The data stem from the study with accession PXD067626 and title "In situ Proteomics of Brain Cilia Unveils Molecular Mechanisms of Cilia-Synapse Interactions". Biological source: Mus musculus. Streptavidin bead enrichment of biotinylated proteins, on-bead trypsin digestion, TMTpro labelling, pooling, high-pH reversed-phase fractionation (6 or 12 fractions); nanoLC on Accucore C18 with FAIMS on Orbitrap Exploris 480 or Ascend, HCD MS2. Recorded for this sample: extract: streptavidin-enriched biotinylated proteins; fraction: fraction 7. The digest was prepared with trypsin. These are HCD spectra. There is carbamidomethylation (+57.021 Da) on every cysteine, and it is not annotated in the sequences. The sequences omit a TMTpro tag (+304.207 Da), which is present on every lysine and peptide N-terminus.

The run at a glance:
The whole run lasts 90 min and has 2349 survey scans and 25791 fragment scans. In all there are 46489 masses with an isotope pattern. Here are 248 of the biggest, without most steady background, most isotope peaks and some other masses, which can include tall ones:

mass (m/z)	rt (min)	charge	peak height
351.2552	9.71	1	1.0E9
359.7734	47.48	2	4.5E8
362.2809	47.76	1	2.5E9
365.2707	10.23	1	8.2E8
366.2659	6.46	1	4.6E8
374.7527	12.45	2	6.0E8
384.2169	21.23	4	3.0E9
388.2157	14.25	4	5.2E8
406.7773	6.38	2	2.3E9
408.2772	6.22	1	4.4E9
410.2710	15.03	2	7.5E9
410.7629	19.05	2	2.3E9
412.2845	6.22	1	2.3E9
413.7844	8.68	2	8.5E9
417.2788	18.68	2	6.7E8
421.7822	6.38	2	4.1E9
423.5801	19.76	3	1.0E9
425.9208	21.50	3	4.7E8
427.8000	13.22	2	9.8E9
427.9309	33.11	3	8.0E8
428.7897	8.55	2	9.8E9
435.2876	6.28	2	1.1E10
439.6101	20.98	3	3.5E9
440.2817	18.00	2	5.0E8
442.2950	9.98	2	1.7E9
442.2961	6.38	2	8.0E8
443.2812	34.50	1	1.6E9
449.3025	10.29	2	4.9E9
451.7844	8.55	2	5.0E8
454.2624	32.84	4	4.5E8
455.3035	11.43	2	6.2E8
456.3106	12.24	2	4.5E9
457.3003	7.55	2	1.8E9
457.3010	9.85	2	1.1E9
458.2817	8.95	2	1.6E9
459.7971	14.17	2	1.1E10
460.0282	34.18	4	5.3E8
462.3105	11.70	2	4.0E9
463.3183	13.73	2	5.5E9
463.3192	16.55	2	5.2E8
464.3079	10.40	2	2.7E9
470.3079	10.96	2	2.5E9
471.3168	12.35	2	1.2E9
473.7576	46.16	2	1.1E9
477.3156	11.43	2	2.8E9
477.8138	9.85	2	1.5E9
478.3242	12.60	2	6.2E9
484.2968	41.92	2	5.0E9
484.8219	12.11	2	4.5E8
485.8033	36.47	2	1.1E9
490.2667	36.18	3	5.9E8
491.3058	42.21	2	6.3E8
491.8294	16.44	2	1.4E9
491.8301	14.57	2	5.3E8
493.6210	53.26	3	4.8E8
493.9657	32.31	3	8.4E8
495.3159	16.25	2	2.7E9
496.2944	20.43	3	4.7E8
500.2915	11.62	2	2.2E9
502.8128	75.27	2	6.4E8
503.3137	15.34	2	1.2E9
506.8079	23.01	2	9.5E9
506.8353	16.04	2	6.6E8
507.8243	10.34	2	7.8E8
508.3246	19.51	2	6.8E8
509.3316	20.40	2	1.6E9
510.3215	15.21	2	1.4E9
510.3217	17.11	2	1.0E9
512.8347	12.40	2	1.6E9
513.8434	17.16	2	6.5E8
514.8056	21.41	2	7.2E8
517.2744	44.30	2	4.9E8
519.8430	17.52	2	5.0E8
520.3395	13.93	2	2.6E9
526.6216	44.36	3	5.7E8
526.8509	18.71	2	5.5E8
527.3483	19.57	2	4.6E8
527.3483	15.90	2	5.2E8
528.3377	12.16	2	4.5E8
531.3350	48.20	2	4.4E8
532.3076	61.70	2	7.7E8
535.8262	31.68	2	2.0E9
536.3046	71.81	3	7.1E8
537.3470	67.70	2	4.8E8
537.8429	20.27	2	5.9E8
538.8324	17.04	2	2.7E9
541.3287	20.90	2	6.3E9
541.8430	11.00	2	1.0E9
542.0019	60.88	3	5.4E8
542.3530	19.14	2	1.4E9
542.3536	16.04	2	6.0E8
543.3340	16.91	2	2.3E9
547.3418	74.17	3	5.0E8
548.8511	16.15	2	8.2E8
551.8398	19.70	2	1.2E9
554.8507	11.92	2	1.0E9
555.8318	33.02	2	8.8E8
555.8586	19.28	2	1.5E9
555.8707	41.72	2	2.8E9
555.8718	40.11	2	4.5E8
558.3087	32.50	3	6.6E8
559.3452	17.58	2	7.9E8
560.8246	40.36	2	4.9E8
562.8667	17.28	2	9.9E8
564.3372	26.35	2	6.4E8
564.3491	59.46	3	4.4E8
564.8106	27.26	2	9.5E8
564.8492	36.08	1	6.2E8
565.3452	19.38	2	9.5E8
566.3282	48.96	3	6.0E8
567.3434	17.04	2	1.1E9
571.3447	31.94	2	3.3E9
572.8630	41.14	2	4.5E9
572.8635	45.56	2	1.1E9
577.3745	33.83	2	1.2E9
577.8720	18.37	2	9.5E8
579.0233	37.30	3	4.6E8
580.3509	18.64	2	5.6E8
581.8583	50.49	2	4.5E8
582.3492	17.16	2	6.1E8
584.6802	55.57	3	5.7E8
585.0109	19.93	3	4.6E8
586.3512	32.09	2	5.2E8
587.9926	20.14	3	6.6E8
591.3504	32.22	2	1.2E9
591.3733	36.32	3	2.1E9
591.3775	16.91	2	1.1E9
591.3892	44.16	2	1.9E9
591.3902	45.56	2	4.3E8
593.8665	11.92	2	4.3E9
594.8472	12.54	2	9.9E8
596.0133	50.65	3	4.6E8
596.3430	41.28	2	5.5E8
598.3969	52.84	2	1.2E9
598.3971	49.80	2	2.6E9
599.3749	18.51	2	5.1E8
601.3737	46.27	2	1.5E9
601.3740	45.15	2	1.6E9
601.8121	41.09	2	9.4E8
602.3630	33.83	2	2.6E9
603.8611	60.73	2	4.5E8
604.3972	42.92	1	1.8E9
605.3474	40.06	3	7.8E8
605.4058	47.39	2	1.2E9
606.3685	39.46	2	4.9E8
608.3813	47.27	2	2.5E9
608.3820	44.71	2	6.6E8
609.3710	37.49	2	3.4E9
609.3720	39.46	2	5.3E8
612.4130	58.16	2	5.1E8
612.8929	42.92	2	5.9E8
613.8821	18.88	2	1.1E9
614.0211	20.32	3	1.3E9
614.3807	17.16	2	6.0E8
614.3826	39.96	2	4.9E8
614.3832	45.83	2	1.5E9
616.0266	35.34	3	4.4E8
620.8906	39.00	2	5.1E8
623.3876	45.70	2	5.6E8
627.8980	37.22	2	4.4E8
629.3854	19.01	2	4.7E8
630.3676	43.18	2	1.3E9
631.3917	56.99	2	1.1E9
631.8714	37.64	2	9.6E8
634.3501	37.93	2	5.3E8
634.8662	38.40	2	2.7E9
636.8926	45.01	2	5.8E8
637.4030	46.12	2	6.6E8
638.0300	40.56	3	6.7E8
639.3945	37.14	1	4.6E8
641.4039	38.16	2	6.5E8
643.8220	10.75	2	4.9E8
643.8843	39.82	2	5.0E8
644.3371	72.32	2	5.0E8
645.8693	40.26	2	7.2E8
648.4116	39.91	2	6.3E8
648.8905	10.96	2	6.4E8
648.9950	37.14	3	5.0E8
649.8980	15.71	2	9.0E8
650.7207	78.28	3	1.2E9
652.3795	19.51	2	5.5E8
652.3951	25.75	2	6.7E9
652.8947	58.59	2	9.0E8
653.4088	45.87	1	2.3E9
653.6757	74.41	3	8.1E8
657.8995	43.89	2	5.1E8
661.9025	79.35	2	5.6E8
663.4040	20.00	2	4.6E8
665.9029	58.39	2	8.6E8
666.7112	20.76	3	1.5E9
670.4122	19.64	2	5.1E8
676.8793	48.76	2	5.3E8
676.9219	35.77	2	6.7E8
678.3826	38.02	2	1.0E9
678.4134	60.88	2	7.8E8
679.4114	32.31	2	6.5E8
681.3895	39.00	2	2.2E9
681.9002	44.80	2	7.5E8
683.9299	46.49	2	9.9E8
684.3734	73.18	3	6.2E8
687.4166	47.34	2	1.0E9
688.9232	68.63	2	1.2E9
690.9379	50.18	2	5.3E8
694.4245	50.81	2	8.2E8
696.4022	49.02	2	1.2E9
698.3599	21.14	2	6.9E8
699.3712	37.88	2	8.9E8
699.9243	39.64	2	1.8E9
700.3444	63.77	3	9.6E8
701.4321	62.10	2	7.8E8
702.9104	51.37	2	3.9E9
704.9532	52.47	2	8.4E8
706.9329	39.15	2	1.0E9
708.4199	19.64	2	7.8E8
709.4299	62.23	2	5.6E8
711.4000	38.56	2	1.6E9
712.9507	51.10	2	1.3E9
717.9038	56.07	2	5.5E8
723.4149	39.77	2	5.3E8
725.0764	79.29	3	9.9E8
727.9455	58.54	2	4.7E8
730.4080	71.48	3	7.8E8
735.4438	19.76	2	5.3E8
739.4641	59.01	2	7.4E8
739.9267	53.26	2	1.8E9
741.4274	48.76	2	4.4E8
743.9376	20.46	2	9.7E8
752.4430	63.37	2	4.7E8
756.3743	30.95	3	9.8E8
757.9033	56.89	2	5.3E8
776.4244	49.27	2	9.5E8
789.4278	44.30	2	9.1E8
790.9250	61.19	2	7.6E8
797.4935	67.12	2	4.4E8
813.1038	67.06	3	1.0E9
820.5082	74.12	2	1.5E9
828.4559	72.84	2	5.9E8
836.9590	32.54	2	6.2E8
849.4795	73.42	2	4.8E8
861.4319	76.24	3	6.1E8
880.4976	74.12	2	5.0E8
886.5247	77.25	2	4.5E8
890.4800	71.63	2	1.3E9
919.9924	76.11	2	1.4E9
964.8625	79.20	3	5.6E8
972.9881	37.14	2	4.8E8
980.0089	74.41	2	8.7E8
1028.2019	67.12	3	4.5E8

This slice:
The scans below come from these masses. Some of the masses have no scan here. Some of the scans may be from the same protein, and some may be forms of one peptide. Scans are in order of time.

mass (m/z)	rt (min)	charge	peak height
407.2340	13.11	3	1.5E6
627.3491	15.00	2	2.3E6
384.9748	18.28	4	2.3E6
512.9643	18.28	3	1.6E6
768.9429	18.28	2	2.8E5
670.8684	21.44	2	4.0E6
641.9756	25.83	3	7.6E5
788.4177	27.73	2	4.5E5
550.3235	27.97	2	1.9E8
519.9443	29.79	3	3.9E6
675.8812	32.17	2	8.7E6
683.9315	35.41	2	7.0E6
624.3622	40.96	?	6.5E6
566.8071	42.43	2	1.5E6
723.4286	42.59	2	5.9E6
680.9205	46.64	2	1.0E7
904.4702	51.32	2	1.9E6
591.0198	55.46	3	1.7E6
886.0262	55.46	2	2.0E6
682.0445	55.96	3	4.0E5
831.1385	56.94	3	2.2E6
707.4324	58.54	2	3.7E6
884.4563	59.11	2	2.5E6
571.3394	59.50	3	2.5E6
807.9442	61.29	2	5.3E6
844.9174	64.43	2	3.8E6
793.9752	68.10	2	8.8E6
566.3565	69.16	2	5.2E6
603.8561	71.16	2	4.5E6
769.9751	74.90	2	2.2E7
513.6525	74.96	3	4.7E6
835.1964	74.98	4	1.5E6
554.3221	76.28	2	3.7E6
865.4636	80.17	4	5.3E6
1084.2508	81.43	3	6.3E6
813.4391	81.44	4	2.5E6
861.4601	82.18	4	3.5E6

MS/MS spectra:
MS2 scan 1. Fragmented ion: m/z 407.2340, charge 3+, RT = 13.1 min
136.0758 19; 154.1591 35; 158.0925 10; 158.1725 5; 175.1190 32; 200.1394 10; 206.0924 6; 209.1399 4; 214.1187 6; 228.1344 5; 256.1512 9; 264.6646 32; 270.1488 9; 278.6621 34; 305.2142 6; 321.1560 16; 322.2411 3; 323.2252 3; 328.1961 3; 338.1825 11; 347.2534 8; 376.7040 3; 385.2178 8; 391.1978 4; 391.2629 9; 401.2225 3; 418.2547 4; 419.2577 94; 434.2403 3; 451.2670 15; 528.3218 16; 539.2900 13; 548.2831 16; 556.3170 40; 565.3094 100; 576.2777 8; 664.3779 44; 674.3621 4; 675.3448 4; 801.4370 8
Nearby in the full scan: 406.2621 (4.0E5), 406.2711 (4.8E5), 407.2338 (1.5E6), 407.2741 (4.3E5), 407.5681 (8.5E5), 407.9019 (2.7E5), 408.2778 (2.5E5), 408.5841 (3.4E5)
Ranking:
  NHVNLYR 99%
What each peak is:
136.0758 → imm Y
158.0925 → y_1-NH3
175.1190 → y_1
200.1394 → int. NL-CO
214.1187 → int. VN
228.1344 → int. NL
270.1488 → b_2-NH3++
278.6621 → b_2++
305.2142 → whole tag
321.1560 → y_2-NH3
328.1961 → b_3++
338.1825 → y_2
376.7040 → b_4-NH3++
385.2178 → b_4++
391.1978 → int. NLY
391.2629 → a_1
401.2225 → y_6++
419.2577 → b_1
434.2403 → y_3-NH3
451.2670 → y_3
528.3218 → a_2
539.2900 → b_2-NH3
548.2831 → y_4-NH3
556.3170 → b_2
565.3094 → y_4
664.3779 → y_5
801.4370 → y_6

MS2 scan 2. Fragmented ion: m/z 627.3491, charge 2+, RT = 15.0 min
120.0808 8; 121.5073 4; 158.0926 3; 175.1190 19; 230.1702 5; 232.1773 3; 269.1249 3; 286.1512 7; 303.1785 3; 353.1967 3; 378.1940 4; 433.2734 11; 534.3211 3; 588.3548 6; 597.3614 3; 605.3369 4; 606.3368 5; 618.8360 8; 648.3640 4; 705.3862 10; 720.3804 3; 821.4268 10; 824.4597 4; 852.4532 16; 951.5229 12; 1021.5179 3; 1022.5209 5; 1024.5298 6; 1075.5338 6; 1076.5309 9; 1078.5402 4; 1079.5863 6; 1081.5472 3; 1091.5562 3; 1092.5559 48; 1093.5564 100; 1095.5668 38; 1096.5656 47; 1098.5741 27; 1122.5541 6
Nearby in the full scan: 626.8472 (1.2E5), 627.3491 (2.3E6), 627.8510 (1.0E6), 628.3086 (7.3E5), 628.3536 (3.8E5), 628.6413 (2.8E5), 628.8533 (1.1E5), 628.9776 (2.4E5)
Ranking:
  QTNGFVQR 99%
What each peak is:
120.0808 → imm F
158.0926 → y_1-NH3
175.1190 → y_1
286.1512 → y_2-NH3
303.1785 → y_2
433.2734 → b_1
534.3211 → b_2
606.3368 → y_5
618.8360 → parent-NH3++
648.3640 → b_3
705.3862 → b_4
720.3804 → y_6
821.4268 → y_7
824.4597 → a_5
852.4532 → b_5
951.5229 → b_6
1079.5863 → b_7

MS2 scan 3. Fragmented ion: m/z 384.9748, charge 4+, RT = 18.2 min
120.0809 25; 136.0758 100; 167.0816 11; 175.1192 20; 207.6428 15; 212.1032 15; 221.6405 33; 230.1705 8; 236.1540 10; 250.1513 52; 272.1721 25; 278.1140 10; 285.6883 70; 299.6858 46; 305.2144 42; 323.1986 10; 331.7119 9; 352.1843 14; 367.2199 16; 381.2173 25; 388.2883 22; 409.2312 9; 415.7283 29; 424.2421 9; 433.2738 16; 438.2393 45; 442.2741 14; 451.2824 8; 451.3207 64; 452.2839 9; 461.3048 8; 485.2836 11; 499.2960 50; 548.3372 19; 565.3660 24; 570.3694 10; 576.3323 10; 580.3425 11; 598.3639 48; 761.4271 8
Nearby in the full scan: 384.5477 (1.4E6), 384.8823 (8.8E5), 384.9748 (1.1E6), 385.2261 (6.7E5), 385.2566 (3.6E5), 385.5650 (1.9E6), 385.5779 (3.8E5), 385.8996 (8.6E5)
Ranking:
  HGVYNPNK 99%
What each peak is:
136.0758 → imm Y
212.1032 → int. NP
221.6405 → b_1++
250.1513 → b_2++
278.1140 → int. YN
299.6858 → b_3++
305.2144 → whole tag
323.1986 → y_3-NH3++
331.7119 → y_3++
381.2173 → b_4++
438.2393 → b_5++
442.2741 → b_1
451.3207 → y_1
499.2960 → b_2
548.3372 → y_2-NH3
565.3660 → y_2
570.3694 → a_3
598.3639 → b_3
761.4271 → b_4

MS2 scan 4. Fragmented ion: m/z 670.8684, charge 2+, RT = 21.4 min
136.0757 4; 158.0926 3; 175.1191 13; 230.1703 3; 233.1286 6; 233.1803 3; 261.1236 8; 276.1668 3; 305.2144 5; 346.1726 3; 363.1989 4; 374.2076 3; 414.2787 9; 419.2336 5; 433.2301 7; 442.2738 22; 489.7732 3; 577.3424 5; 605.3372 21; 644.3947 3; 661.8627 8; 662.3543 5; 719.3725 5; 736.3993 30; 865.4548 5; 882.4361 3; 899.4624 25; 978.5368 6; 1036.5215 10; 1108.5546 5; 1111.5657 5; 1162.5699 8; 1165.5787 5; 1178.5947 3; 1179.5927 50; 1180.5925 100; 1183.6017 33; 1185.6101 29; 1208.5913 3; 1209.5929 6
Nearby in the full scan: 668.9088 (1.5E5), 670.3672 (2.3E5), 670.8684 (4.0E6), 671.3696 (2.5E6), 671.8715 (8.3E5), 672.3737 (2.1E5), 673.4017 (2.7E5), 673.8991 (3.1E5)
Ranking:
  HYPYISTR 99%
What each peak is:
136.0757 → imm Y
158.0926 → y_1-NH3
175.1191 → y_1
276.1668 → y_2
305.2144 → whole tag
346.1726 → y_3-NH3
363.1989 → y_3
374.2076 → int. PYI
414.2787 → a_1
433.2301 → b_4++
442.2738 → b_1
489.7732 → b_5++
577.3424 → a_2
605.3372 → b_2
661.8627 → parent-H2O++
662.3543 → parent-NH3++
719.3725 → y_6-NH3
736.3993 → y_6
865.4548 → b_4
882.4361 → y_7-NH3
899.4624 → y_7
978.5368 → b_5

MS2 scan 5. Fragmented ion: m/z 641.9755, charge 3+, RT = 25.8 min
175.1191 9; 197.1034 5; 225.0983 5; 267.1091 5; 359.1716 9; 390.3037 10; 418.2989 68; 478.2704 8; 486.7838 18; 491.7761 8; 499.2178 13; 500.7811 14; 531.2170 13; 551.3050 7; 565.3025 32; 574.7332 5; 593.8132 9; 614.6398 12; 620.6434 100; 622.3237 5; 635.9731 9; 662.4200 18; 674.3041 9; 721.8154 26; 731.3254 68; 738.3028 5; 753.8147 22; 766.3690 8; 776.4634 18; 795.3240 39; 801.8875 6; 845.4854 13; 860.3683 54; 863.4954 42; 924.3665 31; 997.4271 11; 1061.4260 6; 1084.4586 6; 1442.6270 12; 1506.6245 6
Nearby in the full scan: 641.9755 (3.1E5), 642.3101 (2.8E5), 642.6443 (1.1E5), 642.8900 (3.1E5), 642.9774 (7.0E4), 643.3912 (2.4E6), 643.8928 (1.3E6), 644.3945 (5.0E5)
Ranking:
  IPFNSHEGGCGAAM[+15.9949]R 99%
What each peak is:
175.1191 → y_1
197.1034 → int. SH-CO
225.0983 → int. SH
267.1091 → int. HE
359.1716 → int. PFN
390.3037 → a_1
418.2989 → b_1
491.7761 → b_6-H2O++
499.2178 → y_10-CH4SO++
500.7811 → b_6++
531.2170 → y_10++
565.3025 → b_7++
574.7332 → y_11++
593.8132 → b_8++
620.6434 → parent-CH4SO+++
622.3237 → b_9++
635.9731 → parent-H2O+++
662.4200 → b_3
674.3041 → y_7-CH4SO
721.8154 → y_14-CH4SO++
731.3254 → y_8-CH4SO
738.3028 → y_7
753.8147 → y_14++
766.3690 → b_12++
776.4634 → b_4
795.3240 → y_8
801.8875 → b_13++
845.4854 → b_5-H2O
860.3683 → y_9-CH4SO
863.4954 → b_5
924.3665 → y_9
997.4271 → y_10-CH4SO
1061.4260 → y_10
1084.4586 → y_11-CH4SO
1442.6270 → y_14-CH4SO
1506.6245 → y_14

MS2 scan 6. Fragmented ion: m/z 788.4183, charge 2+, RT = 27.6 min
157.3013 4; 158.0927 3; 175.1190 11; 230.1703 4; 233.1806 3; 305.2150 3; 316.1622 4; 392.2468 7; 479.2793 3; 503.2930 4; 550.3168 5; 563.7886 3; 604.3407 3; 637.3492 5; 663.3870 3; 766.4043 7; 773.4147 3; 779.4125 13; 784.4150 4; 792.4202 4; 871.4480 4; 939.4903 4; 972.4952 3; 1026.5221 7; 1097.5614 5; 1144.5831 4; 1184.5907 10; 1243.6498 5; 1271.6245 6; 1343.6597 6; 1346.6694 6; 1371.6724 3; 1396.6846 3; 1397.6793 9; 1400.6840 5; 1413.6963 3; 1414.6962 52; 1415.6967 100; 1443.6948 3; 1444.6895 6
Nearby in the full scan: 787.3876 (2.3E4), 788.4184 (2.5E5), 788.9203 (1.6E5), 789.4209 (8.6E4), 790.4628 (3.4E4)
Ranking:
  SSASFSTTAVSAR 99%
What each peak is:
158.0927 → y_1-NH3
175.1190 → y_1
305.2150 → whole tag
316.1622 → y_3-NH3
392.2468 → b_1
479.2793 → b_2
503.2930 → y_5
550.3168 → b_3
604.3407 → y_6
637.3492 → b_4
766.4043 → b_5-H2O
779.4125 → parent-H2O++
784.4150 → b_5
792.4202 → y_8
871.4480 → b_6
939.4903 → y_9
972.4952 → b_7
1026.5221 → y_10
1097.5614 → y_11
1144.5831 → b_9
1184.5907 → y_12
1243.6498 → b_10

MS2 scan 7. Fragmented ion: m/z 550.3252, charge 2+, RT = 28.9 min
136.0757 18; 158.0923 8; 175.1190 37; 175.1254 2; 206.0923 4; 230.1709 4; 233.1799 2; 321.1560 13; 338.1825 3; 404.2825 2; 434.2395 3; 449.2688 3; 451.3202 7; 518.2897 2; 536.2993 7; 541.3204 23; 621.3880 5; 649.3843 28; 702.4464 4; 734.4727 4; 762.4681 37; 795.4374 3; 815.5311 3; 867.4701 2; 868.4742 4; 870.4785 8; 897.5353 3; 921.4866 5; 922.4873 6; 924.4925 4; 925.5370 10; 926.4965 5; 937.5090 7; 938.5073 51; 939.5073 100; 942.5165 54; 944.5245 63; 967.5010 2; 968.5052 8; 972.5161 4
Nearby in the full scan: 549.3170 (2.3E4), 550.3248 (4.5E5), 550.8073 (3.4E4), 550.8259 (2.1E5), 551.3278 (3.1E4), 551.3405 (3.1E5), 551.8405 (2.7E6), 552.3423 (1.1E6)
Ranking:
  GSSLLYR 99%
What each peak is:
136.0757 → imm Y
158.0923 → y_1-NH3
175.1190 → y_1
321.1560 → y_2-NH3
338.1825 → y_2
434.2395 → y_3-NH3
449.2688 → b_2
518.2897 → b_3-H2O
536.2993 → b_3
541.3204 → parent-H2O++
621.3880 → a_4
649.3843 → b_4
734.4727 → a_5
762.4681 → b_5
897.5353 → a_6
925.5370 → b_6

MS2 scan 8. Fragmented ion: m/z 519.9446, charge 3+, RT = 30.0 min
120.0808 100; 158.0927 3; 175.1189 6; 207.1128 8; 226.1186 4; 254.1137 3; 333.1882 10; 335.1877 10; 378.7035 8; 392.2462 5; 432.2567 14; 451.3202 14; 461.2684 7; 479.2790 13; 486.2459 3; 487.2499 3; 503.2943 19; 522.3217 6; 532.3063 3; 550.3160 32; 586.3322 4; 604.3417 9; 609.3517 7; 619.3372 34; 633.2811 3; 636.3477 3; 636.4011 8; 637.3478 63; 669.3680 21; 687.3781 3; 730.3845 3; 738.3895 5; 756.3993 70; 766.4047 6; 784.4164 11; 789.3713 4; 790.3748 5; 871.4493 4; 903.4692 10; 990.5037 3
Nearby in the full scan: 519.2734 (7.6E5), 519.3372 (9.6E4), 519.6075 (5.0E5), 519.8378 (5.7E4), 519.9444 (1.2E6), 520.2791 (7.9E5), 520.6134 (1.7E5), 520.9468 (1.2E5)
Compared with scan 6, this peptide measures about 18.01 Da lighter. Recurring here: that scan's b_2, b_3, b_4, b_5, b_6, y_1, y_5 and y_6.
Ranking:
  SSASFST[-18.0106]TAVSAR 80%
  SSASFSTT[-18.0106]AVSAR 5%
These differ only in where the modification sits.
What each peak is (top candidate):
120.0808 → imm F
158.0927 → y_1-NH3
175.1189 → y_1
333.1882 → y_3
335.1877 → y_7-H2O++
378.7035 → y_8-H2O++
392.2462 → b_1
432.2567 → y_4
461.2684 → b_2-H2O
479.2790 → b_2
503.2943 → y_5
522.3217 → a_3
532.3063 → b_3-H2O
550.3160 → b_3
586.3322 → y_6-H2O
604.3417 → y_6
609.3517 → a_4
619.3372 → b_4-H2O
637.3478 → b_4
669.3680 → y_7-H2O
687.3781 → y_7
756.3993 → y_8-H2O
766.4047 → b_5-H2O
784.4164 → b_5
871.4493 → b_6
903.4692 → y_9-H2O
990.5037 → y_10-H2O

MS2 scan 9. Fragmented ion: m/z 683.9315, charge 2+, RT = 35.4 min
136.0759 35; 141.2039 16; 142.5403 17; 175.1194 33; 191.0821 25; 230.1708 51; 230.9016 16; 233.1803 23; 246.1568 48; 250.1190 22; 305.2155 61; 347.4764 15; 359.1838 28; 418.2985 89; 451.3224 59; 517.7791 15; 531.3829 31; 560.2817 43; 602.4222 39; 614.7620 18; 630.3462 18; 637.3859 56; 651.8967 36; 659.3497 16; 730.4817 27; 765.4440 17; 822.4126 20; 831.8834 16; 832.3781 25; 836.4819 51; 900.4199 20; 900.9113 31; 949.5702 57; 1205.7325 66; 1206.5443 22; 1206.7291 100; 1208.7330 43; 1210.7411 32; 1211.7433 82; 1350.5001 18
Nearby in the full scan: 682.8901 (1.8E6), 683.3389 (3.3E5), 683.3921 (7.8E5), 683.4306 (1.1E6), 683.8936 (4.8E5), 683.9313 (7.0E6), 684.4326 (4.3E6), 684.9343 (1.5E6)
Ranking:
  IIAQGEK 75%
  anything else 25%
What each peak is:
305.2155 → whole tag
418.2985 → b_1
451.3224 → y_1
531.3829 → b_2
602.4222 → b_3
637.3859 → y_3
730.4817 → b_4
765.4440 → y_4
836.4819 → y_5
949.5702 → y_6

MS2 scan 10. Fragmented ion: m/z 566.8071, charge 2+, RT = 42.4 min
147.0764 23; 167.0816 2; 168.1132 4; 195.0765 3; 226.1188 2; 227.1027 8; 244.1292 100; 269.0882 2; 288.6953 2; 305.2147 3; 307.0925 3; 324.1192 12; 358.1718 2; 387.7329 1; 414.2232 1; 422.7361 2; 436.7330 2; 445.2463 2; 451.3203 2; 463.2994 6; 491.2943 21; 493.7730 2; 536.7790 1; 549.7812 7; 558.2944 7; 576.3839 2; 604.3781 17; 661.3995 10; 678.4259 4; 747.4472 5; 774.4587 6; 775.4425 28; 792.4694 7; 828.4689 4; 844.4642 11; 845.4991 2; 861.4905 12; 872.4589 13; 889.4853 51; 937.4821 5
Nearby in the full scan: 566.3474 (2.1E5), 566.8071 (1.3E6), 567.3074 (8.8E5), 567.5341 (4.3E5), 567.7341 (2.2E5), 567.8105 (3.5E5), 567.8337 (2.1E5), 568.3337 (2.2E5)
Ranking:
  WLGNNPQ 99%
What each peak is:
147.0764 → y_1
226.1188 → y_2-H2O
227.1027 → y_2-NH3
244.1292 → y_2
305.2147 → whole tag
358.1718 → y_3
463.2994 → a_1
491.2943 → b_1
558.2944 → parent-NH3++
576.3839 → a_2
604.3781 → b_2
661.3995 → b_3
747.4472 → a_4
775.4425 → b_4
861.4905 → a_5
872.4589 → b_5-NH3
889.4853 → b_5

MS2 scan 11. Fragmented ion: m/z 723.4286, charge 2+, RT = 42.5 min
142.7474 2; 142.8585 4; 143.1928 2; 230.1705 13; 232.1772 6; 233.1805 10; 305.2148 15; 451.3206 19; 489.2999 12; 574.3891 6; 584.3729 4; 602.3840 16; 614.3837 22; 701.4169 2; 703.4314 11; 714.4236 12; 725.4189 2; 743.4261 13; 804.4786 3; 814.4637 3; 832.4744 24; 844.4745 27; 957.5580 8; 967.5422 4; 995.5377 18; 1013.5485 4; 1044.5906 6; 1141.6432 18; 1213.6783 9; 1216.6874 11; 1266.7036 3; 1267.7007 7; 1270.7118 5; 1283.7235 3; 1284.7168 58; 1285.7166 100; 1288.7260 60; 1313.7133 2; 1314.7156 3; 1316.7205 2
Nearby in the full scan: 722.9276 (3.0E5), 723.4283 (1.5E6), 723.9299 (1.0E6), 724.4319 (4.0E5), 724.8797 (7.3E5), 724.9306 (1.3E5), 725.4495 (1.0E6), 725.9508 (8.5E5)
Ranking:
  PSLTEYK 99%
What each peak is:
305.2148 → whole tag
451.3206 → y_1
489.2999 → b_2
574.3891 → a_3
584.3729 → b_3-H2O
602.3840 → b_3
614.3837 → y_2
703.4314 → b_4
714.4236 → parent-H2O++
725.4189 → y_3-H2O
743.4261 → y_3
804.4786 → a_5
814.4637 → b_5-H2O
832.4744 → b_5
844.4745 → y_4
957.5580 → y_5
967.5422 → a_6
995.5377 → b_6
1044.5906 → y_6

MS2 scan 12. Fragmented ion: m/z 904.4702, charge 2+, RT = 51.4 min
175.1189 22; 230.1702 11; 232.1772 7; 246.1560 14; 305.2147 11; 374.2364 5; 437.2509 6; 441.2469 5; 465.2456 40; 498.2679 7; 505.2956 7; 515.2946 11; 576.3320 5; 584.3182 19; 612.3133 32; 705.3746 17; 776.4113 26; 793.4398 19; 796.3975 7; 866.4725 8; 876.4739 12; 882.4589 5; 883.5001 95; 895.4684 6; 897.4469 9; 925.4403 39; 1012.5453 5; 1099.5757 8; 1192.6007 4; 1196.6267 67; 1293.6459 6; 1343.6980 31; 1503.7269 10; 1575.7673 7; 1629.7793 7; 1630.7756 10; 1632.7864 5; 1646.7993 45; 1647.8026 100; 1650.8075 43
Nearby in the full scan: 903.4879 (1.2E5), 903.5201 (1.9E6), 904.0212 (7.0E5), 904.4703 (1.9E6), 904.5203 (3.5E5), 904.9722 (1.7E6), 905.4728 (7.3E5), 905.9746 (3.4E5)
Ranking:
  CFPSEPGLTGPSVR 99%
What each peak is:
175.1189 → y_1
305.2147 → whole tag
437.2509 → a_1
441.2469 → y_4-NH3
465.2456 → b_1
498.2679 → y_5-NH3
515.2946 → y_5
584.3182 → a_2
612.3133 → b_2
796.3975 → b_4
866.4725 → y_9-NH3
883.5001 → y_9
895.4684 → parent-H2O++
897.4469 → a_5
925.4403 → b_5
1012.5453 → y_10
1099.5757 → y_11
1192.6007 → b_8
1196.6267 → y_12
1293.6459 → b_9
1343.6980 → y_13

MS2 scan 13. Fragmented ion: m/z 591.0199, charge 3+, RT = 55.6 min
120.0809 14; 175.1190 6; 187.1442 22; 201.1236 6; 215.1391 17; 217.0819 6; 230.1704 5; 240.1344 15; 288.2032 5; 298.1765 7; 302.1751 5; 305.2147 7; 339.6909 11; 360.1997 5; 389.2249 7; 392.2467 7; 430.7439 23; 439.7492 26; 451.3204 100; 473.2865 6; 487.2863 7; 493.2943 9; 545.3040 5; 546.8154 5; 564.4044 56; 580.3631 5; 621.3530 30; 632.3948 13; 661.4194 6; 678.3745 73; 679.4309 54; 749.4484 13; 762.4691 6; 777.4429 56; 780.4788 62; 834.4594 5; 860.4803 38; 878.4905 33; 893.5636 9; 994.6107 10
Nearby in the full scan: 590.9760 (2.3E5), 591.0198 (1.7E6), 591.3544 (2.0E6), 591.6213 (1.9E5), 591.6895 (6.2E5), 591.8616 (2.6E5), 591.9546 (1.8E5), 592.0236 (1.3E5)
Ranking:
  STQGVTLTDLK 99%
What each peak is:
187.1442 → int. TL-CO
201.1236 → int. VT
215.1391 → int. TL
217.0819 → int. TD
305.2147 → whole tag
392.2467 → b_1
451.3204 → y_1
493.2943 → b_2
564.4044 → y_2
621.3530 → b_3
661.4194 → y_3-H2O
678.3745 → b_4
679.4309 → y_3
749.4484 → a_5
762.4691 → y_4-H2O
777.4429 → b_5
780.4788 → y_4
860.4803 → b_6-H2O
878.4905 → b_6
893.5636 → y_5
994.6107 → y_6

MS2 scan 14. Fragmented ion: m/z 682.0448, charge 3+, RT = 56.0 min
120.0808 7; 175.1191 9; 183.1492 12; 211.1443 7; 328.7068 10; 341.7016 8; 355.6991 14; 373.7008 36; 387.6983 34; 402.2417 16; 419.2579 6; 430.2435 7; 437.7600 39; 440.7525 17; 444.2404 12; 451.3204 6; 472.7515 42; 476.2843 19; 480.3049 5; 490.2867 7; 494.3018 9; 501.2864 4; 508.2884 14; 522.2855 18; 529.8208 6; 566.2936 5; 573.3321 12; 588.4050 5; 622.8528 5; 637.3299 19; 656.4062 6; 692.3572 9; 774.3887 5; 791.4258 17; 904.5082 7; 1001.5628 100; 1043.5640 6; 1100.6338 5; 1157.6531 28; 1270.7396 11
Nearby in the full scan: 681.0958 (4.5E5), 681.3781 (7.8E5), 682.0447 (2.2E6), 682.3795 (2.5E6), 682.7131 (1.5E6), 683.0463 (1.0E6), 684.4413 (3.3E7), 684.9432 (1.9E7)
Ranking:
  NM[+15.9949]AHLGVPIVTDSTLR 99%
What each peak is:
175.1191 → y_1
183.1492 → int. PI-CO
211.1443 → int. PI
387.6983 → b_4++
419.2579 → b_1
444.2404 → b_5++
472.7515 → b_6++
476.2843 → y_4
501.2864 → y_9++
522.2855 → b_7++
566.2936 → b_2
573.3321 → b_3-CH4SO
637.3299 → b_3
692.3572 → y_6
774.3887 → b_4
791.4258 → y_7
904.5082 → y_8
1001.5628 → y_9
1043.5640 → b_7
1100.6338 → y_10
1157.6531 → y_11
1270.7396 → y_12

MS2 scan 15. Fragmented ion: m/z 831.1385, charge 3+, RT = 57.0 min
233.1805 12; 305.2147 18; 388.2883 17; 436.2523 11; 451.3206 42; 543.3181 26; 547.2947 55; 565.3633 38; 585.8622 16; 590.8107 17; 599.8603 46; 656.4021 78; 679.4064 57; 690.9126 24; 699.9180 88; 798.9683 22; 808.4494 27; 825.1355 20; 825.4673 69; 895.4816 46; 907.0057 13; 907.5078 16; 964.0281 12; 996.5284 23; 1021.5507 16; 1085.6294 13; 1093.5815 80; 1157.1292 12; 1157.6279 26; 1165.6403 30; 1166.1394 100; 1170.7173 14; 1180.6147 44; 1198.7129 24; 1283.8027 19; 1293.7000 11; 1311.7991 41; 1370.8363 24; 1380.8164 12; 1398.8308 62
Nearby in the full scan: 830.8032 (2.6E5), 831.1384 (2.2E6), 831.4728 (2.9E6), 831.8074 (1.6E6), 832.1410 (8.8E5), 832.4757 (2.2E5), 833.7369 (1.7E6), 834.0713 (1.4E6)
Ranking:
  PSRPELTILSPTSENNK 99%
What each peak is:
305.2147 → whole tag
436.2523 → b_5++
451.3206 → y_1
543.3181 → b_7++
547.2947 → y_7++
565.3633 → y_2
590.8107 → y_8++
599.8603 → b_8++
656.4021 → b_9++
679.4064 → y_3
690.9126 → b_10-H2O++
699.9180 → b_10++
798.9683 → b_12++
808.4494 → y_4
825.1355 → parent-H2O+++
825.4673 → parent-NH3+++
895.4816 → y_5
907.0057 → b_14++
907.5078 → b_14++ M+1
964.0281 → b_15++
996.5284 → y_6
1085.6294 → b_7
1093.5815 → y_7
1170.7173 → a_8
1180.6147 → y_8
1198.7129 → b_8
1283.8027 → a_9
1293.7000 → y_9
1311.7991 → b_9
1370.8363 → a_10
1380.8164 → b_10-H2O
1398.8308 → b_10

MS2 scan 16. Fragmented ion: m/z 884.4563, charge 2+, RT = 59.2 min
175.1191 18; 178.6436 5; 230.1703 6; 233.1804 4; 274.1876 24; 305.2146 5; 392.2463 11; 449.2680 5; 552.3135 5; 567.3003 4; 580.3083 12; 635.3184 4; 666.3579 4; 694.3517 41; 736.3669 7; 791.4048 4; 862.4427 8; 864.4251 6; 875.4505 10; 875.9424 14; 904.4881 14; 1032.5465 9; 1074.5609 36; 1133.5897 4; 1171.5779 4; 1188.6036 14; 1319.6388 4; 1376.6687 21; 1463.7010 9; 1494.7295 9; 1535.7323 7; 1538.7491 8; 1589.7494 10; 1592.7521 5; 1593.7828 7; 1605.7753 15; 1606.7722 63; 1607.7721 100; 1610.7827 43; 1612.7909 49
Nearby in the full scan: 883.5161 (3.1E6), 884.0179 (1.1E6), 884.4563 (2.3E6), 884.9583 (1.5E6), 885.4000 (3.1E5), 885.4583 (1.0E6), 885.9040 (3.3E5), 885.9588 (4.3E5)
Ranking:
  SGMNPIQTMTEVR 99%
What each peak is:
175.1191 → y_1
274.1876 → y_2
305.2146 → whole tag
392.2463 → b_1
449.2680 → b_2
552.3135 → a_3
580.3083 → b_3
635.3184 → y_5
666.3579 → a_4
694.3517 → b_4
736.3669 → y_6
791.4048 → b_5
864.4251 → y_7
875.4505 → parent-H2O++
875.9424 → parent-NH3++
904.4881 → b_6
1032.5465 → b_7
1074.5609 → y_9
1133.5897 → b_8
1171.5779 → y_10-NH3
1188.6036 → y_10
1319.6388 → y_11
1376.6687 → y_12
1494.7295 → b_11
1593.7828 → b_12

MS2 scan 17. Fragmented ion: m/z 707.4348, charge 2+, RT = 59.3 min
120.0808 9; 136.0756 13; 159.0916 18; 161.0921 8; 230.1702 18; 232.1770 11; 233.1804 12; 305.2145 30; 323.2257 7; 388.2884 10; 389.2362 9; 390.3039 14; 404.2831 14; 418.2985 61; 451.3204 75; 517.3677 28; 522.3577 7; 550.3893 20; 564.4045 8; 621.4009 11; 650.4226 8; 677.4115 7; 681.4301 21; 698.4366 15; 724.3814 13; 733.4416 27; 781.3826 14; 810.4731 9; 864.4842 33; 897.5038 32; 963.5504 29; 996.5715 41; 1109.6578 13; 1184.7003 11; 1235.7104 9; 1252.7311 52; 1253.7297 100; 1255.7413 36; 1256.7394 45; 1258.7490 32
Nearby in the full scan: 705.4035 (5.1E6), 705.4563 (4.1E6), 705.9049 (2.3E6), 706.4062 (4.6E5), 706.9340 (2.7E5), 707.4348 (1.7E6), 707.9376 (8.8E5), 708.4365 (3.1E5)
Ranking:
  LVSEMVK 99%
What each peak is:
305.2145 → whole tag
390.3039 → a_1
418.2985 → b_1
451.3204 → y_1
517.3677 → b_2
550.3893 → y_2
681.4301 → y_3
698.4366 → parent-H2O++
733.4416 → b_4
810.4731 → y_4
864.4842 → b_5
897.5038 → y_5
963.5504 → b_6
996.5715 → y_6

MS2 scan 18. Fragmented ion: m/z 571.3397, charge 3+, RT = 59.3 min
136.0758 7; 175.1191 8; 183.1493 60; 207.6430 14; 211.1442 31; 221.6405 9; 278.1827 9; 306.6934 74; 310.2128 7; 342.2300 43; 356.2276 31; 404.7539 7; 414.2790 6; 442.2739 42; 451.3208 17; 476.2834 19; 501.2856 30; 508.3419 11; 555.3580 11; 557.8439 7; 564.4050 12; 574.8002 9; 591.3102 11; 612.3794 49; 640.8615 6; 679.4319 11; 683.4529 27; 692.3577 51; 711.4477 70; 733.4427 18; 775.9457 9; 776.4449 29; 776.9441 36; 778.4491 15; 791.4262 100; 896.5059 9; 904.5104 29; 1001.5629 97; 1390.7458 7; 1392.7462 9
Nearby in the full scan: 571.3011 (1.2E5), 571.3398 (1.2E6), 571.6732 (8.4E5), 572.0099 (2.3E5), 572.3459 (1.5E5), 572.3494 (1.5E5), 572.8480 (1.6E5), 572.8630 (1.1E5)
Against scan 14, this peptide measures about 332.12 Da lighter. Shared peaks include that scan's y_1, y_4, y_6, y_7, y_8, y_9 and y_9++. Moved by the same mass, divided by the ion's charge: that scan's b_4 to 442.2739 (b_1 here), b_4++ to 221.6405 (b_1++ here), b_5++ to 278.1827 (b_2++ here), b_6++ to 306.6934 (b_3++ here), b_7 to 711.4477 (b_4 here).
Ranking:
  HLGVPIVTDSTLR 99%
What each peak is:
175.1191 → y_1
183.1493 → int. PI-CO
211.1442 → int. PI
221.6405 → b_1++
278.1827 → b_2++
306.6934 → b_3++
310.2128 → int. VPI
356.2276 → b_4++
404.7539 → b_5++
414.2790 → a_1
442.2739 → b_1
476.2834 → y_4
501.2856 → y_9++
555.3580 → b_2
591.3102 → y_5
612.3794 → b_3
683.4529 → a_4
692.3577 → y_6
711.4477 → b_4
791.4262 → y_7
904.5104 → y_8
1001.5629 → y_9

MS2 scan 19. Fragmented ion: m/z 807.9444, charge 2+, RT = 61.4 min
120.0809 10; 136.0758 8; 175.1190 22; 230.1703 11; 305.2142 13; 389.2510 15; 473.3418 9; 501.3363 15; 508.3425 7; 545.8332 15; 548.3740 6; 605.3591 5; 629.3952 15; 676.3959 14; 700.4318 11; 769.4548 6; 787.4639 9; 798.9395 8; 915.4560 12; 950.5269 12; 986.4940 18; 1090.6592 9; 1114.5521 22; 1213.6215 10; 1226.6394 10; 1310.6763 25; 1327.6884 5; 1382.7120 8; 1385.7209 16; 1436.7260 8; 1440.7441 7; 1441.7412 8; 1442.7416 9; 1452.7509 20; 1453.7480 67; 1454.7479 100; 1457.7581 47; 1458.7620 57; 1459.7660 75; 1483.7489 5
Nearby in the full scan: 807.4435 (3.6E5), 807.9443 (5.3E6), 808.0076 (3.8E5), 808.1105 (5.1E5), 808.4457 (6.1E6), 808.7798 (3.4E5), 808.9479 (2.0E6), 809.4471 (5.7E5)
Ranking:
  PVQASYFETLR 99%
What each peak is:
120.0809 → imm F
136.0758 → imm Y
175.1190 → y_1
305.2142 → whole tag
389.2510 → y_3
473.3418 → a_2
501.3363 → b_2
629.3952 → b_3
700.4318 → b_4
769.4548 → b_5-H2O
787.4639 → b_5
798.9395 → parent-H2O++
915.4560 → y_7
950.5269 → b_6
986.4940 → y_8
1114.5521 → y_9
1213.6215 → y_10
1226.6394 → b_8
1327.6884 → b_9

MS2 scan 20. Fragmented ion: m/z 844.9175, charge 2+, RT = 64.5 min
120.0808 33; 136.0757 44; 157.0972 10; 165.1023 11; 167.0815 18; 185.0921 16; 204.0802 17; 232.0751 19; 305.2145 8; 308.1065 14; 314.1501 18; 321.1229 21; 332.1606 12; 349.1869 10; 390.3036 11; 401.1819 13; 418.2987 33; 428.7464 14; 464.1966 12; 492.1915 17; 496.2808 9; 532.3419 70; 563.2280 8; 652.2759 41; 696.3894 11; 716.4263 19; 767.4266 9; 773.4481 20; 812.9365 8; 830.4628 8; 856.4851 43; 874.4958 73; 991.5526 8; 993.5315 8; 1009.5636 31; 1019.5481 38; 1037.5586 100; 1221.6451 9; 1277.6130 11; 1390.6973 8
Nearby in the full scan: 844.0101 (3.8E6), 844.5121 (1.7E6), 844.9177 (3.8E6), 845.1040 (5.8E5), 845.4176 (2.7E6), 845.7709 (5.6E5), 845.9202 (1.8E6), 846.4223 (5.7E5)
Ranking:
  INPSGTYPSFCAA 99%
What each peak is:
120.0808 → imm F
136.0757 → imm Y
157.0972 → int. PS-CO
167.0815 → int. PS-H2O
185.0921 → int. PS
204.0802 → int. CA-CO
232.0751 → int. CA
305.2145 → whole tag
308.1065 → int. FC
314.1501 → int. PSF-H2O
321.1229 → y_3
332.1606 → int. PSF
390.3036 → a_1
418.2987 → b_1
492.1915 → int. PSFC
532.3419 → b_2
563.2280 → int. PSFCA
652.2759 → y_6
716.4263 → b_4
773.4481 → b_5
856.4851 → b_6-H2O
874.4958 → b_6
1009.5636 → a_7
1019.5481 → b_7-H2O
1037.5586 → b_7
1221.6451 → b_9

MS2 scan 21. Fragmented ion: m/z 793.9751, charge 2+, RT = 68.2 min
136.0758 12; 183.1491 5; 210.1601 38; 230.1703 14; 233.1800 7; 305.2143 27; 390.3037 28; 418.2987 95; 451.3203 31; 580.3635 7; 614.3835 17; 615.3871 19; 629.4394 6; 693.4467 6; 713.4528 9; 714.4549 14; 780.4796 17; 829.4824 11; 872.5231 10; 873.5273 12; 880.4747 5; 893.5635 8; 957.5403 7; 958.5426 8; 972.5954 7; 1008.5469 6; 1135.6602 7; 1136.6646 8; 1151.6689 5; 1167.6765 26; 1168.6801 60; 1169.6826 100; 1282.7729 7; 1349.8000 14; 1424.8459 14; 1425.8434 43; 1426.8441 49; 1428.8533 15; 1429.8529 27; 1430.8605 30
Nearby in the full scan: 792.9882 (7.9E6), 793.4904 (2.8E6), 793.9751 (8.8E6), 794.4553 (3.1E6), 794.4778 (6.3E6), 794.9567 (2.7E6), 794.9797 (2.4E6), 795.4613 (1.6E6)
Ranking: no reliable match

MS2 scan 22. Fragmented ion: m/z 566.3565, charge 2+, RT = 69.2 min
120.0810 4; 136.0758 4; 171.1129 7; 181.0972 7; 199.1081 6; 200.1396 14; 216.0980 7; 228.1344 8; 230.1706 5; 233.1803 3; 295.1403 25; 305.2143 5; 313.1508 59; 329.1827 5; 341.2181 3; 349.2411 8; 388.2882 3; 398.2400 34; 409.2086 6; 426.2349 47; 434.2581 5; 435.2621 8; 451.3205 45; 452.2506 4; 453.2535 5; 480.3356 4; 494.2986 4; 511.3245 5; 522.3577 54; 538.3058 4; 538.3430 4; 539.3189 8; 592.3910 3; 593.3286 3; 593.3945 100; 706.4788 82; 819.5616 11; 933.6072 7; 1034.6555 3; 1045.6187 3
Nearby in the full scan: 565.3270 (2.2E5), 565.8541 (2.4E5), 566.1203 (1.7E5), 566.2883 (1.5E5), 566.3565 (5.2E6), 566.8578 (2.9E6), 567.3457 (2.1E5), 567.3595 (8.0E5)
Ranking: unknown

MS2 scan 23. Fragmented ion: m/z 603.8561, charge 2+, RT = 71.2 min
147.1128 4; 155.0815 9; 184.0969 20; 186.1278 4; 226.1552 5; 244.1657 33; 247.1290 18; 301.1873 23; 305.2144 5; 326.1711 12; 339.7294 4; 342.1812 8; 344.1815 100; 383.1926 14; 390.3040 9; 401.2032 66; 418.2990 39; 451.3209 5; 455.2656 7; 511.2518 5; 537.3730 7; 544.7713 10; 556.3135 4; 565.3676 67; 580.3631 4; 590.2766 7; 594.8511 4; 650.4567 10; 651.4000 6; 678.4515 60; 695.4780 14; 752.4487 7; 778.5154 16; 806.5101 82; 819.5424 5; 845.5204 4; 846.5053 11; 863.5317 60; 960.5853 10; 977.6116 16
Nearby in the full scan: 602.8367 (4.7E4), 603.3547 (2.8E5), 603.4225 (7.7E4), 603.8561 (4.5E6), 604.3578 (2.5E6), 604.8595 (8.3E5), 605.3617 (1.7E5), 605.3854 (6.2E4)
Ranking:
  LIFQGPLD 90%
What each peak is:
155.0815 → int. GP
247.1290 → y_2
305.2144 → whole tag
326.1711 → y_3-H2O
344.1815 → y_3
383.1926 → y_4-H2O
390.3040 → a_1
401.2032 → y_4
418.2990 → b_1
511.2518 → y_5-H2O
594.8511 → parent-H2O++
650.4567 → a_3
678.4515 → b_3
778.5154 → a_4
806.5101 → b_4
845.5204 → b_5-H2O
846.5053 → b_5-NH3
863.5317 → b_5
960.5853 → b_6

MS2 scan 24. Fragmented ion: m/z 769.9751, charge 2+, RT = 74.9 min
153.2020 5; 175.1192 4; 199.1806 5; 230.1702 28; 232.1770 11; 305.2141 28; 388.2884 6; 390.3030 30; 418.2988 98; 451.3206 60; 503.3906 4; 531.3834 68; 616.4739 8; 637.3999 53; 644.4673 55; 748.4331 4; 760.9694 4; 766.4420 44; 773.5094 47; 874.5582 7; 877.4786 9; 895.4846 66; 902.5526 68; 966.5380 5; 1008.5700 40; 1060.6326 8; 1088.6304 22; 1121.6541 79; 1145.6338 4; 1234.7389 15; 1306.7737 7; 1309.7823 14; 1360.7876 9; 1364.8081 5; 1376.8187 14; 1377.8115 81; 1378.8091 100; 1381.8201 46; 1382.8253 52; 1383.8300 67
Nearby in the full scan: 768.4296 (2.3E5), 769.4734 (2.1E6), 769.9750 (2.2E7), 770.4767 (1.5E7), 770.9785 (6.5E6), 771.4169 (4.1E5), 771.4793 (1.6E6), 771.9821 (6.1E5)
Ranking:
  ILIEEWK 99%
What each peak is:
305.2141 → whole tag
390.3030 → a_1
418.2988 → b_1
451.3206 → y_1
503.3906 → a_2
531.3834 → b_2
616.4739 → a_3
637.3999 → y_2
644.4673 → b_3
748.4331 → y_3-H2O
760.9694 → parent-H2O++
766.4420 → y_3
773.5094 → b_4
874.5582 → a_5
877.4786 → y_4-H2O
895.4846 → y_4
902.5526 → b_5
1008.5700 → y_5
1060.6326 → a_6
1088.6304 → b_6
1121.6541 → y_6

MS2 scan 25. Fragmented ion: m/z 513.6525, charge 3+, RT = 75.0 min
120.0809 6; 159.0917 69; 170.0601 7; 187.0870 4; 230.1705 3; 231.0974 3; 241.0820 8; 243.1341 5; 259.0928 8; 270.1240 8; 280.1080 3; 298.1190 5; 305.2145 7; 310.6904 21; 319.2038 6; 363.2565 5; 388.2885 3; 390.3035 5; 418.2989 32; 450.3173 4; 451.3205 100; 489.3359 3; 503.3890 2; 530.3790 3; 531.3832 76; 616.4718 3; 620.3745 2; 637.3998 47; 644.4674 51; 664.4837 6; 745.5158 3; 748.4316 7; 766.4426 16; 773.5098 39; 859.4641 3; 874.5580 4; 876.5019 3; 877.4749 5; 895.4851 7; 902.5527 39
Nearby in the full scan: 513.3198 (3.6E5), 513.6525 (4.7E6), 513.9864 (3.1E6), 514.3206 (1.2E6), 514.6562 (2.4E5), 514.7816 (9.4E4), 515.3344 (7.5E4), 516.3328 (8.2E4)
Same neutral mass as scan 24, in a different charge state and at about the same time. The peaks in common include scan 24's b_2, b_3, b_4, b_5, y_1, y_2, y_3 and y_4.
Ranking:
  ILIEEWK 99%
What each peak is:
159.0917 → imm W
231.0974 → int. EE-CO
241.0820 → int. EE-H2O
243.1341 → int. IE
259.0928 → int. EE
305.2145 → whole tag
310.6904 → y_2-NH3++
319.2038 → y_2++
390.3035 → a_1
418.2989 → b_1
451.3205 → y_1
503.3890 → a_2
531.3832 → b_2
616.4718 → a_3
620.3745 → y_2-NH3
637.3998 → y_2
644.4674 → b_3
745.5158 → a_4
748.4316 → y_3-H2O
766.4426 → y_3
773.5098 → b_4
874.5580 → a_5
877.4749 → y_4-H2O
895.4851 → y_4
902.5527 → b_5

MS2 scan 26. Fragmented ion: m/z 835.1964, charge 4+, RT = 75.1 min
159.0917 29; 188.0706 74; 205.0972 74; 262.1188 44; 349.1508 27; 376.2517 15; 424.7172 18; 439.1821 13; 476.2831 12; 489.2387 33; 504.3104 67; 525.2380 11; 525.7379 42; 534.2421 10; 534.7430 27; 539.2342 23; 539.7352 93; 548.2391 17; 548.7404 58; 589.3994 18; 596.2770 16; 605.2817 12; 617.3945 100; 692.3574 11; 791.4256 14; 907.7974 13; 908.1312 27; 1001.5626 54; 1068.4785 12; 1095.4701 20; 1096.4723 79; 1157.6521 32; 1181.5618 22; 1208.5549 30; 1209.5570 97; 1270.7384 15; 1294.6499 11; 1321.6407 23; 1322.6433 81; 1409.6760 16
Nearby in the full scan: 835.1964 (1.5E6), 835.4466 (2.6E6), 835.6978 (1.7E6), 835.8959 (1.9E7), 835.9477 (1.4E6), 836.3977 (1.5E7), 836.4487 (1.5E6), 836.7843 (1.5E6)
Relative to scan 14, the neutral mass is about 1293.64 Da heavier. Shared peaks include that scan's y_4, y_6, y_7, y_9, y_11 and y_12.
Ranking:
  AQIPPEDSEIITNM[+15.9949]AHLGVPIVTDSTLR 80%
  anything else 20%
What each peak is:
376.2517 → b_1
439.1821 → int. PPED
476.2831 → y_4
504.3104 → b_2
589.3994 → a_3
617.3945 → b_3
692.3574 → y_6
791.4256 → y_7
907.7974 → y_25+++
908.1312 → y_25+++ M+1
1001.5626 → y_9
1157.6521 → y_11
1270.7384 → y_12

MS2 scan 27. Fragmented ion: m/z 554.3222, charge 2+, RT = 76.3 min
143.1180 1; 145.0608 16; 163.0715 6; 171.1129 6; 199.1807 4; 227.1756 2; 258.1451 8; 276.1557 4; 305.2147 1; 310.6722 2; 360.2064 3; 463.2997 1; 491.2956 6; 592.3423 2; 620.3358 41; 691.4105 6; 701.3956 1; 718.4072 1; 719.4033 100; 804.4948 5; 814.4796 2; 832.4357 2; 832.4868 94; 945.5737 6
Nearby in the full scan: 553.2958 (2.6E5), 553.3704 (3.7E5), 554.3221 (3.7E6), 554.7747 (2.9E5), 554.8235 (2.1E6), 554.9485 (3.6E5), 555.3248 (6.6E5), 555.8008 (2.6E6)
Ranking:
  WEVLIGS 98%
What each peak is:
143.1180 → int. IG-CO
145.0608 → y_2-H2O
163.0715 → y_2
171.1129 → int. IG
199.1807 → int. LI-CO
227.1756 → int. LI
258.1451 → y_3-H2O
276.1557 → y_3
305.2147 → whole tag
463.2997 → a_1
491.2956 → b_1
592.3423 → a_2
620.3358 → b_2
691.4105 → a_3
701.3956 → b_3-H2O
719.4033 → b_3
804.4948 → a_4
814.4796 → b_4-H2O
832.4868 → b_4
945.5737 → b_5

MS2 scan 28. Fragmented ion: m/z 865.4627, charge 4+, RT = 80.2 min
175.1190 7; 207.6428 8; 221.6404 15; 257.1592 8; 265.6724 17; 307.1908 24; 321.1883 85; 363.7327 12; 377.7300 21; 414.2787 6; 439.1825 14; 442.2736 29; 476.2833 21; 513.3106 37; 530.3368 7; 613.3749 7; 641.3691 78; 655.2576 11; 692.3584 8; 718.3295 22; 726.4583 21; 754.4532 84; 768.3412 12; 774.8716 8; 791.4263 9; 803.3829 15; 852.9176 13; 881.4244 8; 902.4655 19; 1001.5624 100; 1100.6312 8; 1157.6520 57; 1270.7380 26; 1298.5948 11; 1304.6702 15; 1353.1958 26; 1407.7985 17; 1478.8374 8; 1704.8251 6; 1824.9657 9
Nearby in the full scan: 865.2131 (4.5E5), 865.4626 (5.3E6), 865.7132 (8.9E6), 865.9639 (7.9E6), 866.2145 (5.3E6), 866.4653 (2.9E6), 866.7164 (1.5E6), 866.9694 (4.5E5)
Compared with scan 18, this peptide measures about 1746.82 Da heavier. Shared peaks include that scan's b_1, b_1++, y_1, y_4, y_6, y_7 and y_9.
Ranking:
  HAQIPPEDSEIITNMAHLGVPIVTDSTLR 99%
What each peak is:
175.1190 → y_1
221.6404 → b_1++
257.1592 → b_2++
321.1883 → b_3++
377.7300 → b_4++
414.2787 → a_1
439.1825 → int. PPED
442.2736 → b_1
476.2833 → y_4
513.3106 → b_2
613.3749 → a_3
641.3691 → b_3
655.2576 → int. PPEDSE
692.3584 → y_6
726.4583 → a_4
754.4532 → b_4
791.4263 → y_7
902.4655 → y_25+++
1001.5624 → y_9
1100.6312 → y_10
1157.6520 → y_11
1270.7380 → y_12
1304.6702 → y_24++
1353.1958 → y_25++
1407.7985 → y_13
1478.8374 → y_14
1824.9657 → y_17

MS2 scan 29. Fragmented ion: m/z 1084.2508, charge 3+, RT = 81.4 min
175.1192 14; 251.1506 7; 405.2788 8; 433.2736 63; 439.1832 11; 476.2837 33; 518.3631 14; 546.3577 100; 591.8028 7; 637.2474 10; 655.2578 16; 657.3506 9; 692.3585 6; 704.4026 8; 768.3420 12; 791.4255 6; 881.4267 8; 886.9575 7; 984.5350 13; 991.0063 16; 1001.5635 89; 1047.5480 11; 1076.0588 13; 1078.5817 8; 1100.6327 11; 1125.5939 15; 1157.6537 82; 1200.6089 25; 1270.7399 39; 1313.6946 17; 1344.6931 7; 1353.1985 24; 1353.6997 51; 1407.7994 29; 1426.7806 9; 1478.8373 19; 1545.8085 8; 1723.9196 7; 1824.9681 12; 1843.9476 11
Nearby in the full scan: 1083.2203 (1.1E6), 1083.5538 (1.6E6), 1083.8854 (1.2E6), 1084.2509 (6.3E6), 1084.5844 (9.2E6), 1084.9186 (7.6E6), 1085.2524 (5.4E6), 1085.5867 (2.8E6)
Relative to scan 28, the neutral mass is about 208.09 Da lighter. Shared peaks include scan 28's y_9, y_10, y_11, y_12, y_13, y_14, y_17 and y_25++. Shifted by that mass: that scan's b_3 to 433.2736 (b_1 here), b_4 to 546.3577 (b_2 here).
Ranking:
  QIPPEDSEIITNMAHLGVPIVTDSTLR 99%
What each peak is:
175.1192 → y_1
251.1506 → int. HL
405.2788 → a_1
433.2736 → b_1
439.1832 → int. PPED
476.2837 → y_4
518.3631 → a_2
546.3577 → b_2
655.2578 → int. PPEDSE
692.3585 → y_6
704.4026 → y_13++
791.4255 → y_7
984.5350 → b_6
991.0063 → b_15++
1001.5635 → y_9
1047.5480 → b_16++
1076.0588 → b_17++
1078.5817 → parent-NH3+++
1100.6327 → y_10
1125.5939 → b_18++
1157.6537 → y_11
1200.6089 → b_8
1270.7399 → y_12
1313.6946 → b_9
1344.6931 → y_25-NH3++
1353.1985 → y_25++
1353.6997 → y_25++ M+1
1407.7994 → y_13
1426.7806 → b_10
1478.8373 → y_14
1723.9196 → y_16
1824.9681 → y_17
1843.9476 → b_14

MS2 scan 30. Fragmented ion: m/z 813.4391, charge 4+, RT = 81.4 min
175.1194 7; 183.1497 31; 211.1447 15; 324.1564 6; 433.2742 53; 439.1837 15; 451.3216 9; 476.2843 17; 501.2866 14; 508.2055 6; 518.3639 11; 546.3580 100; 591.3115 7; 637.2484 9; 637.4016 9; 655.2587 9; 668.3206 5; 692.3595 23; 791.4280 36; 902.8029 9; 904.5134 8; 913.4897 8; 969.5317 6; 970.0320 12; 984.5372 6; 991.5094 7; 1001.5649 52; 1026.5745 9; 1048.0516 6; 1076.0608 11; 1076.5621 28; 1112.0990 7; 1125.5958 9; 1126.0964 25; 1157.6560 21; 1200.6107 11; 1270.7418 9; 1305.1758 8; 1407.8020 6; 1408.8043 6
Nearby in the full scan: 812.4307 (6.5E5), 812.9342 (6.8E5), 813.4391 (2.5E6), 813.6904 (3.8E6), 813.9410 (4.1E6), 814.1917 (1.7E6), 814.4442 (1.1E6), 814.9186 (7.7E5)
The same neutral mass as scan 29, in a different charge state and at about the same time. The peaks in common include scan 29's y_1, y_4, y_6, y_7, y_9, y_11, y_12 and y_13.
Ranking:
  QIPPEDSEIITNMAHLGVPIVTDSTLR 99%
What each peak is:
175.1194 → y_1
183.1497 → int. IP-CO
211.1447 → int. IP
324.1564 → int. PPE
433.2742 → b_1
439.1837 → int. PPED
476.2843 → y_4
501.2866 → y_9++
518.3639 → a_2
546.3580 → b_2
591.3115 → y_5
655.2587 → int. PPEDSE
692.3595 → y_6
791.4280 → y_7
904.5134 → y_8
969.5317 → y_18++
970.0320 → y_18++ M+1
984.5372 → b_6
1001.5649 → y_9
1076.0608 → b_17++
1076.5621 → b_17++ M+1
1125.5958 → b_18++
1157.6560 → y_11
1200.6107 → b_8
1270.7418 → y_12
1407.8020 → y_13
1408.8043 → y_13 M+1

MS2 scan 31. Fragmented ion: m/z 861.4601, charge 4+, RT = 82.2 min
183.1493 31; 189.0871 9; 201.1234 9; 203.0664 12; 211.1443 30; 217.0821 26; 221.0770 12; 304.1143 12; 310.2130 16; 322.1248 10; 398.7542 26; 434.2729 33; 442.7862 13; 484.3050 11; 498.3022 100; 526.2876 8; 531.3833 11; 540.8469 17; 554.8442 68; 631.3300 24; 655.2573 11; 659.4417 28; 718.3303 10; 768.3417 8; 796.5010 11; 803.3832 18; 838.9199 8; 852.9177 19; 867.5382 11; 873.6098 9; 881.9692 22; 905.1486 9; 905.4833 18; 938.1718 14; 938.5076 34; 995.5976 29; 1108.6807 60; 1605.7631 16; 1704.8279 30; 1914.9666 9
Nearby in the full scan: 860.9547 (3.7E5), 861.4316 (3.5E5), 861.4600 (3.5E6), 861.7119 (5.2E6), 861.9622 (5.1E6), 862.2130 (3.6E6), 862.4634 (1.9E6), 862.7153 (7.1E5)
Ranking:
  LIQHAQIPPEDSEIITNMAHLGVPIVTDS 90%
What each peak is:
183.1493 → int. IP-CO
189.0871 → int. SE-CO
201.1234 → int. VT
203.0664 → y_2-H2O
211.1443 → int. IP
217.0821 → int. SE
221.0770 → y_2
304.1143 → y_3-H2O
310.2130 → int. VPI
322.1248 → y_3
398.7542 → b_4++
434.2729 → b_5++
498.3022 → b_6++
526.2876 → int. PIVTD
531.3833 → b_2
554.8442 → b_7++
631.3300 → y_6
655.2573 → int. PPEDSE
659.4417 → b_3
796.5010 → b_4
867.5382 → b_5
881.9692 → b_13++
905.1486 → b_22+++
905.4833 → y_17++
938.1718 → b_23+++
938.5076 → b_14++
995.5976 → b_6
1108.6807 → b_7

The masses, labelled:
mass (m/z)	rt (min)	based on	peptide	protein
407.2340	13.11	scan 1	NHVNLYR	Atp8a1
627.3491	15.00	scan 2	QTNGFVQR	Mars2
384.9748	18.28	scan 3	HGVYNPNK	Mdh2
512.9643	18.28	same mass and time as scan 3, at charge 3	HGVYNPNK	Mdh2
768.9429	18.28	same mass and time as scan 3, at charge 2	HGVYNPNK	Mdh2
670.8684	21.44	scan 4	HYPYISTR	Stxbp1
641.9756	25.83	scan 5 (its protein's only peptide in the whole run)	IPFNSHEGGCGAAM[+15.9949]R	Adprh (rests on one peptide)
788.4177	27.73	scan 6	SSASFSTTAVSAR	Stxbp1
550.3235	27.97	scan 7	GSSLLYR	Reep1 (or a close relative)
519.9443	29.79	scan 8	SSASFST[-18.0106]TAVSAR (site uncertain)	Stxbp1
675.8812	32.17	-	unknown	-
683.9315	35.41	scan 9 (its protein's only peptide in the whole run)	IIAQGEK (uncertain)	Prkar2a, if the peptide is right (rests on one peptide)
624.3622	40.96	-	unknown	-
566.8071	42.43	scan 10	WLGNNPQ	Mars2
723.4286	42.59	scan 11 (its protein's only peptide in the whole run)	PSLTEYK	Iqcb1 (rests on one peptide)
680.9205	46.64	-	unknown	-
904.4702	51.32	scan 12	CFPSEPGLTGPSVR	Mars2
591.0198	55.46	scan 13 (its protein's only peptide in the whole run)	STQGVTLTDLK	Ppp1r12c (rests on one peptide)
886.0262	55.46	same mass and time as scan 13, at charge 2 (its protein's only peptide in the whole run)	STQGVTLTDLK	Ppp1r12c (rests on one peptide)
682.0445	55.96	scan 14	NM[+15.9949]AHLGVPIVTDSTLR	Stxbp1
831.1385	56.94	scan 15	PSRPELTILSPTSENNK	Snx14
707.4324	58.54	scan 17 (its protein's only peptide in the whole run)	LVSEMVK	Ppp4r1 (rests on one peptide)
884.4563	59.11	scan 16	SGMNPIQTMTEVR	Cct5
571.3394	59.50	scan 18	HLGVPIVTDSTLR	Stxbp1
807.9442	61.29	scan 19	PVQASYFETLR	Small ribosomal subunit protein eS10 (A0A3B2W864)
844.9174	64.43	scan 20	INPSGTYPSFCAA	Mars2
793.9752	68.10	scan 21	unknown	-
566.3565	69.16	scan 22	unknown	-
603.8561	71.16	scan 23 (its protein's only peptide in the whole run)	LIFQGPLD	Peli1 (or a close relative) (rests on one peptide)
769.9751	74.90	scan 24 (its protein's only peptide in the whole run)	ILIEEWK	Prkcsh (rests on one peptide)
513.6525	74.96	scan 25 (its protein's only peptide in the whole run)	ILIEEWK	Prkcsh (rests on one peptide)
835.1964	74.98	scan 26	AQIPPEDSEIITNM[+15.9949]AHLGVPIVTDSTLR (uncertain)	Stxbp1, if the peptide is right
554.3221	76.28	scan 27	WEVLIGS	Stxbp1 (or a close relative)
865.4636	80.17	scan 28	HAQIPPEDSEIITNMAHLGVPIVTDSTLR	Stxbp1
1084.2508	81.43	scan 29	QIPPEDSEIITNMAHLGVPIVTDSTLR	Stxbp1
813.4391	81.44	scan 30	QIPPEDSEIITNMAHLGVPIVTDSTLR	Stxbp1
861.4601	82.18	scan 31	LIQHAQIPPEDSEIITNMAHLGVPIVTDS	Stxbp1

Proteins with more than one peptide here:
- Scans 2, 10, 12 and 20: 4 peptides of Methionine--tRNA ligase, mitochondrial (Mars2, Q499X9). These scans cover residues 218-224, 408-434 and 475-482 of its 586 residues.
- Scans 4, 6, 8, 14, 18, 27, 28, 29, 30 and 31: 8 peptides of Syntaxin-binding protein 1 (Stxbp1, O08599). These scans cover residues 426-457, 498-518 and 563-569 of its 594 residues. 1 of the peptides could also come from a close relative. Scan 26 may belong here too.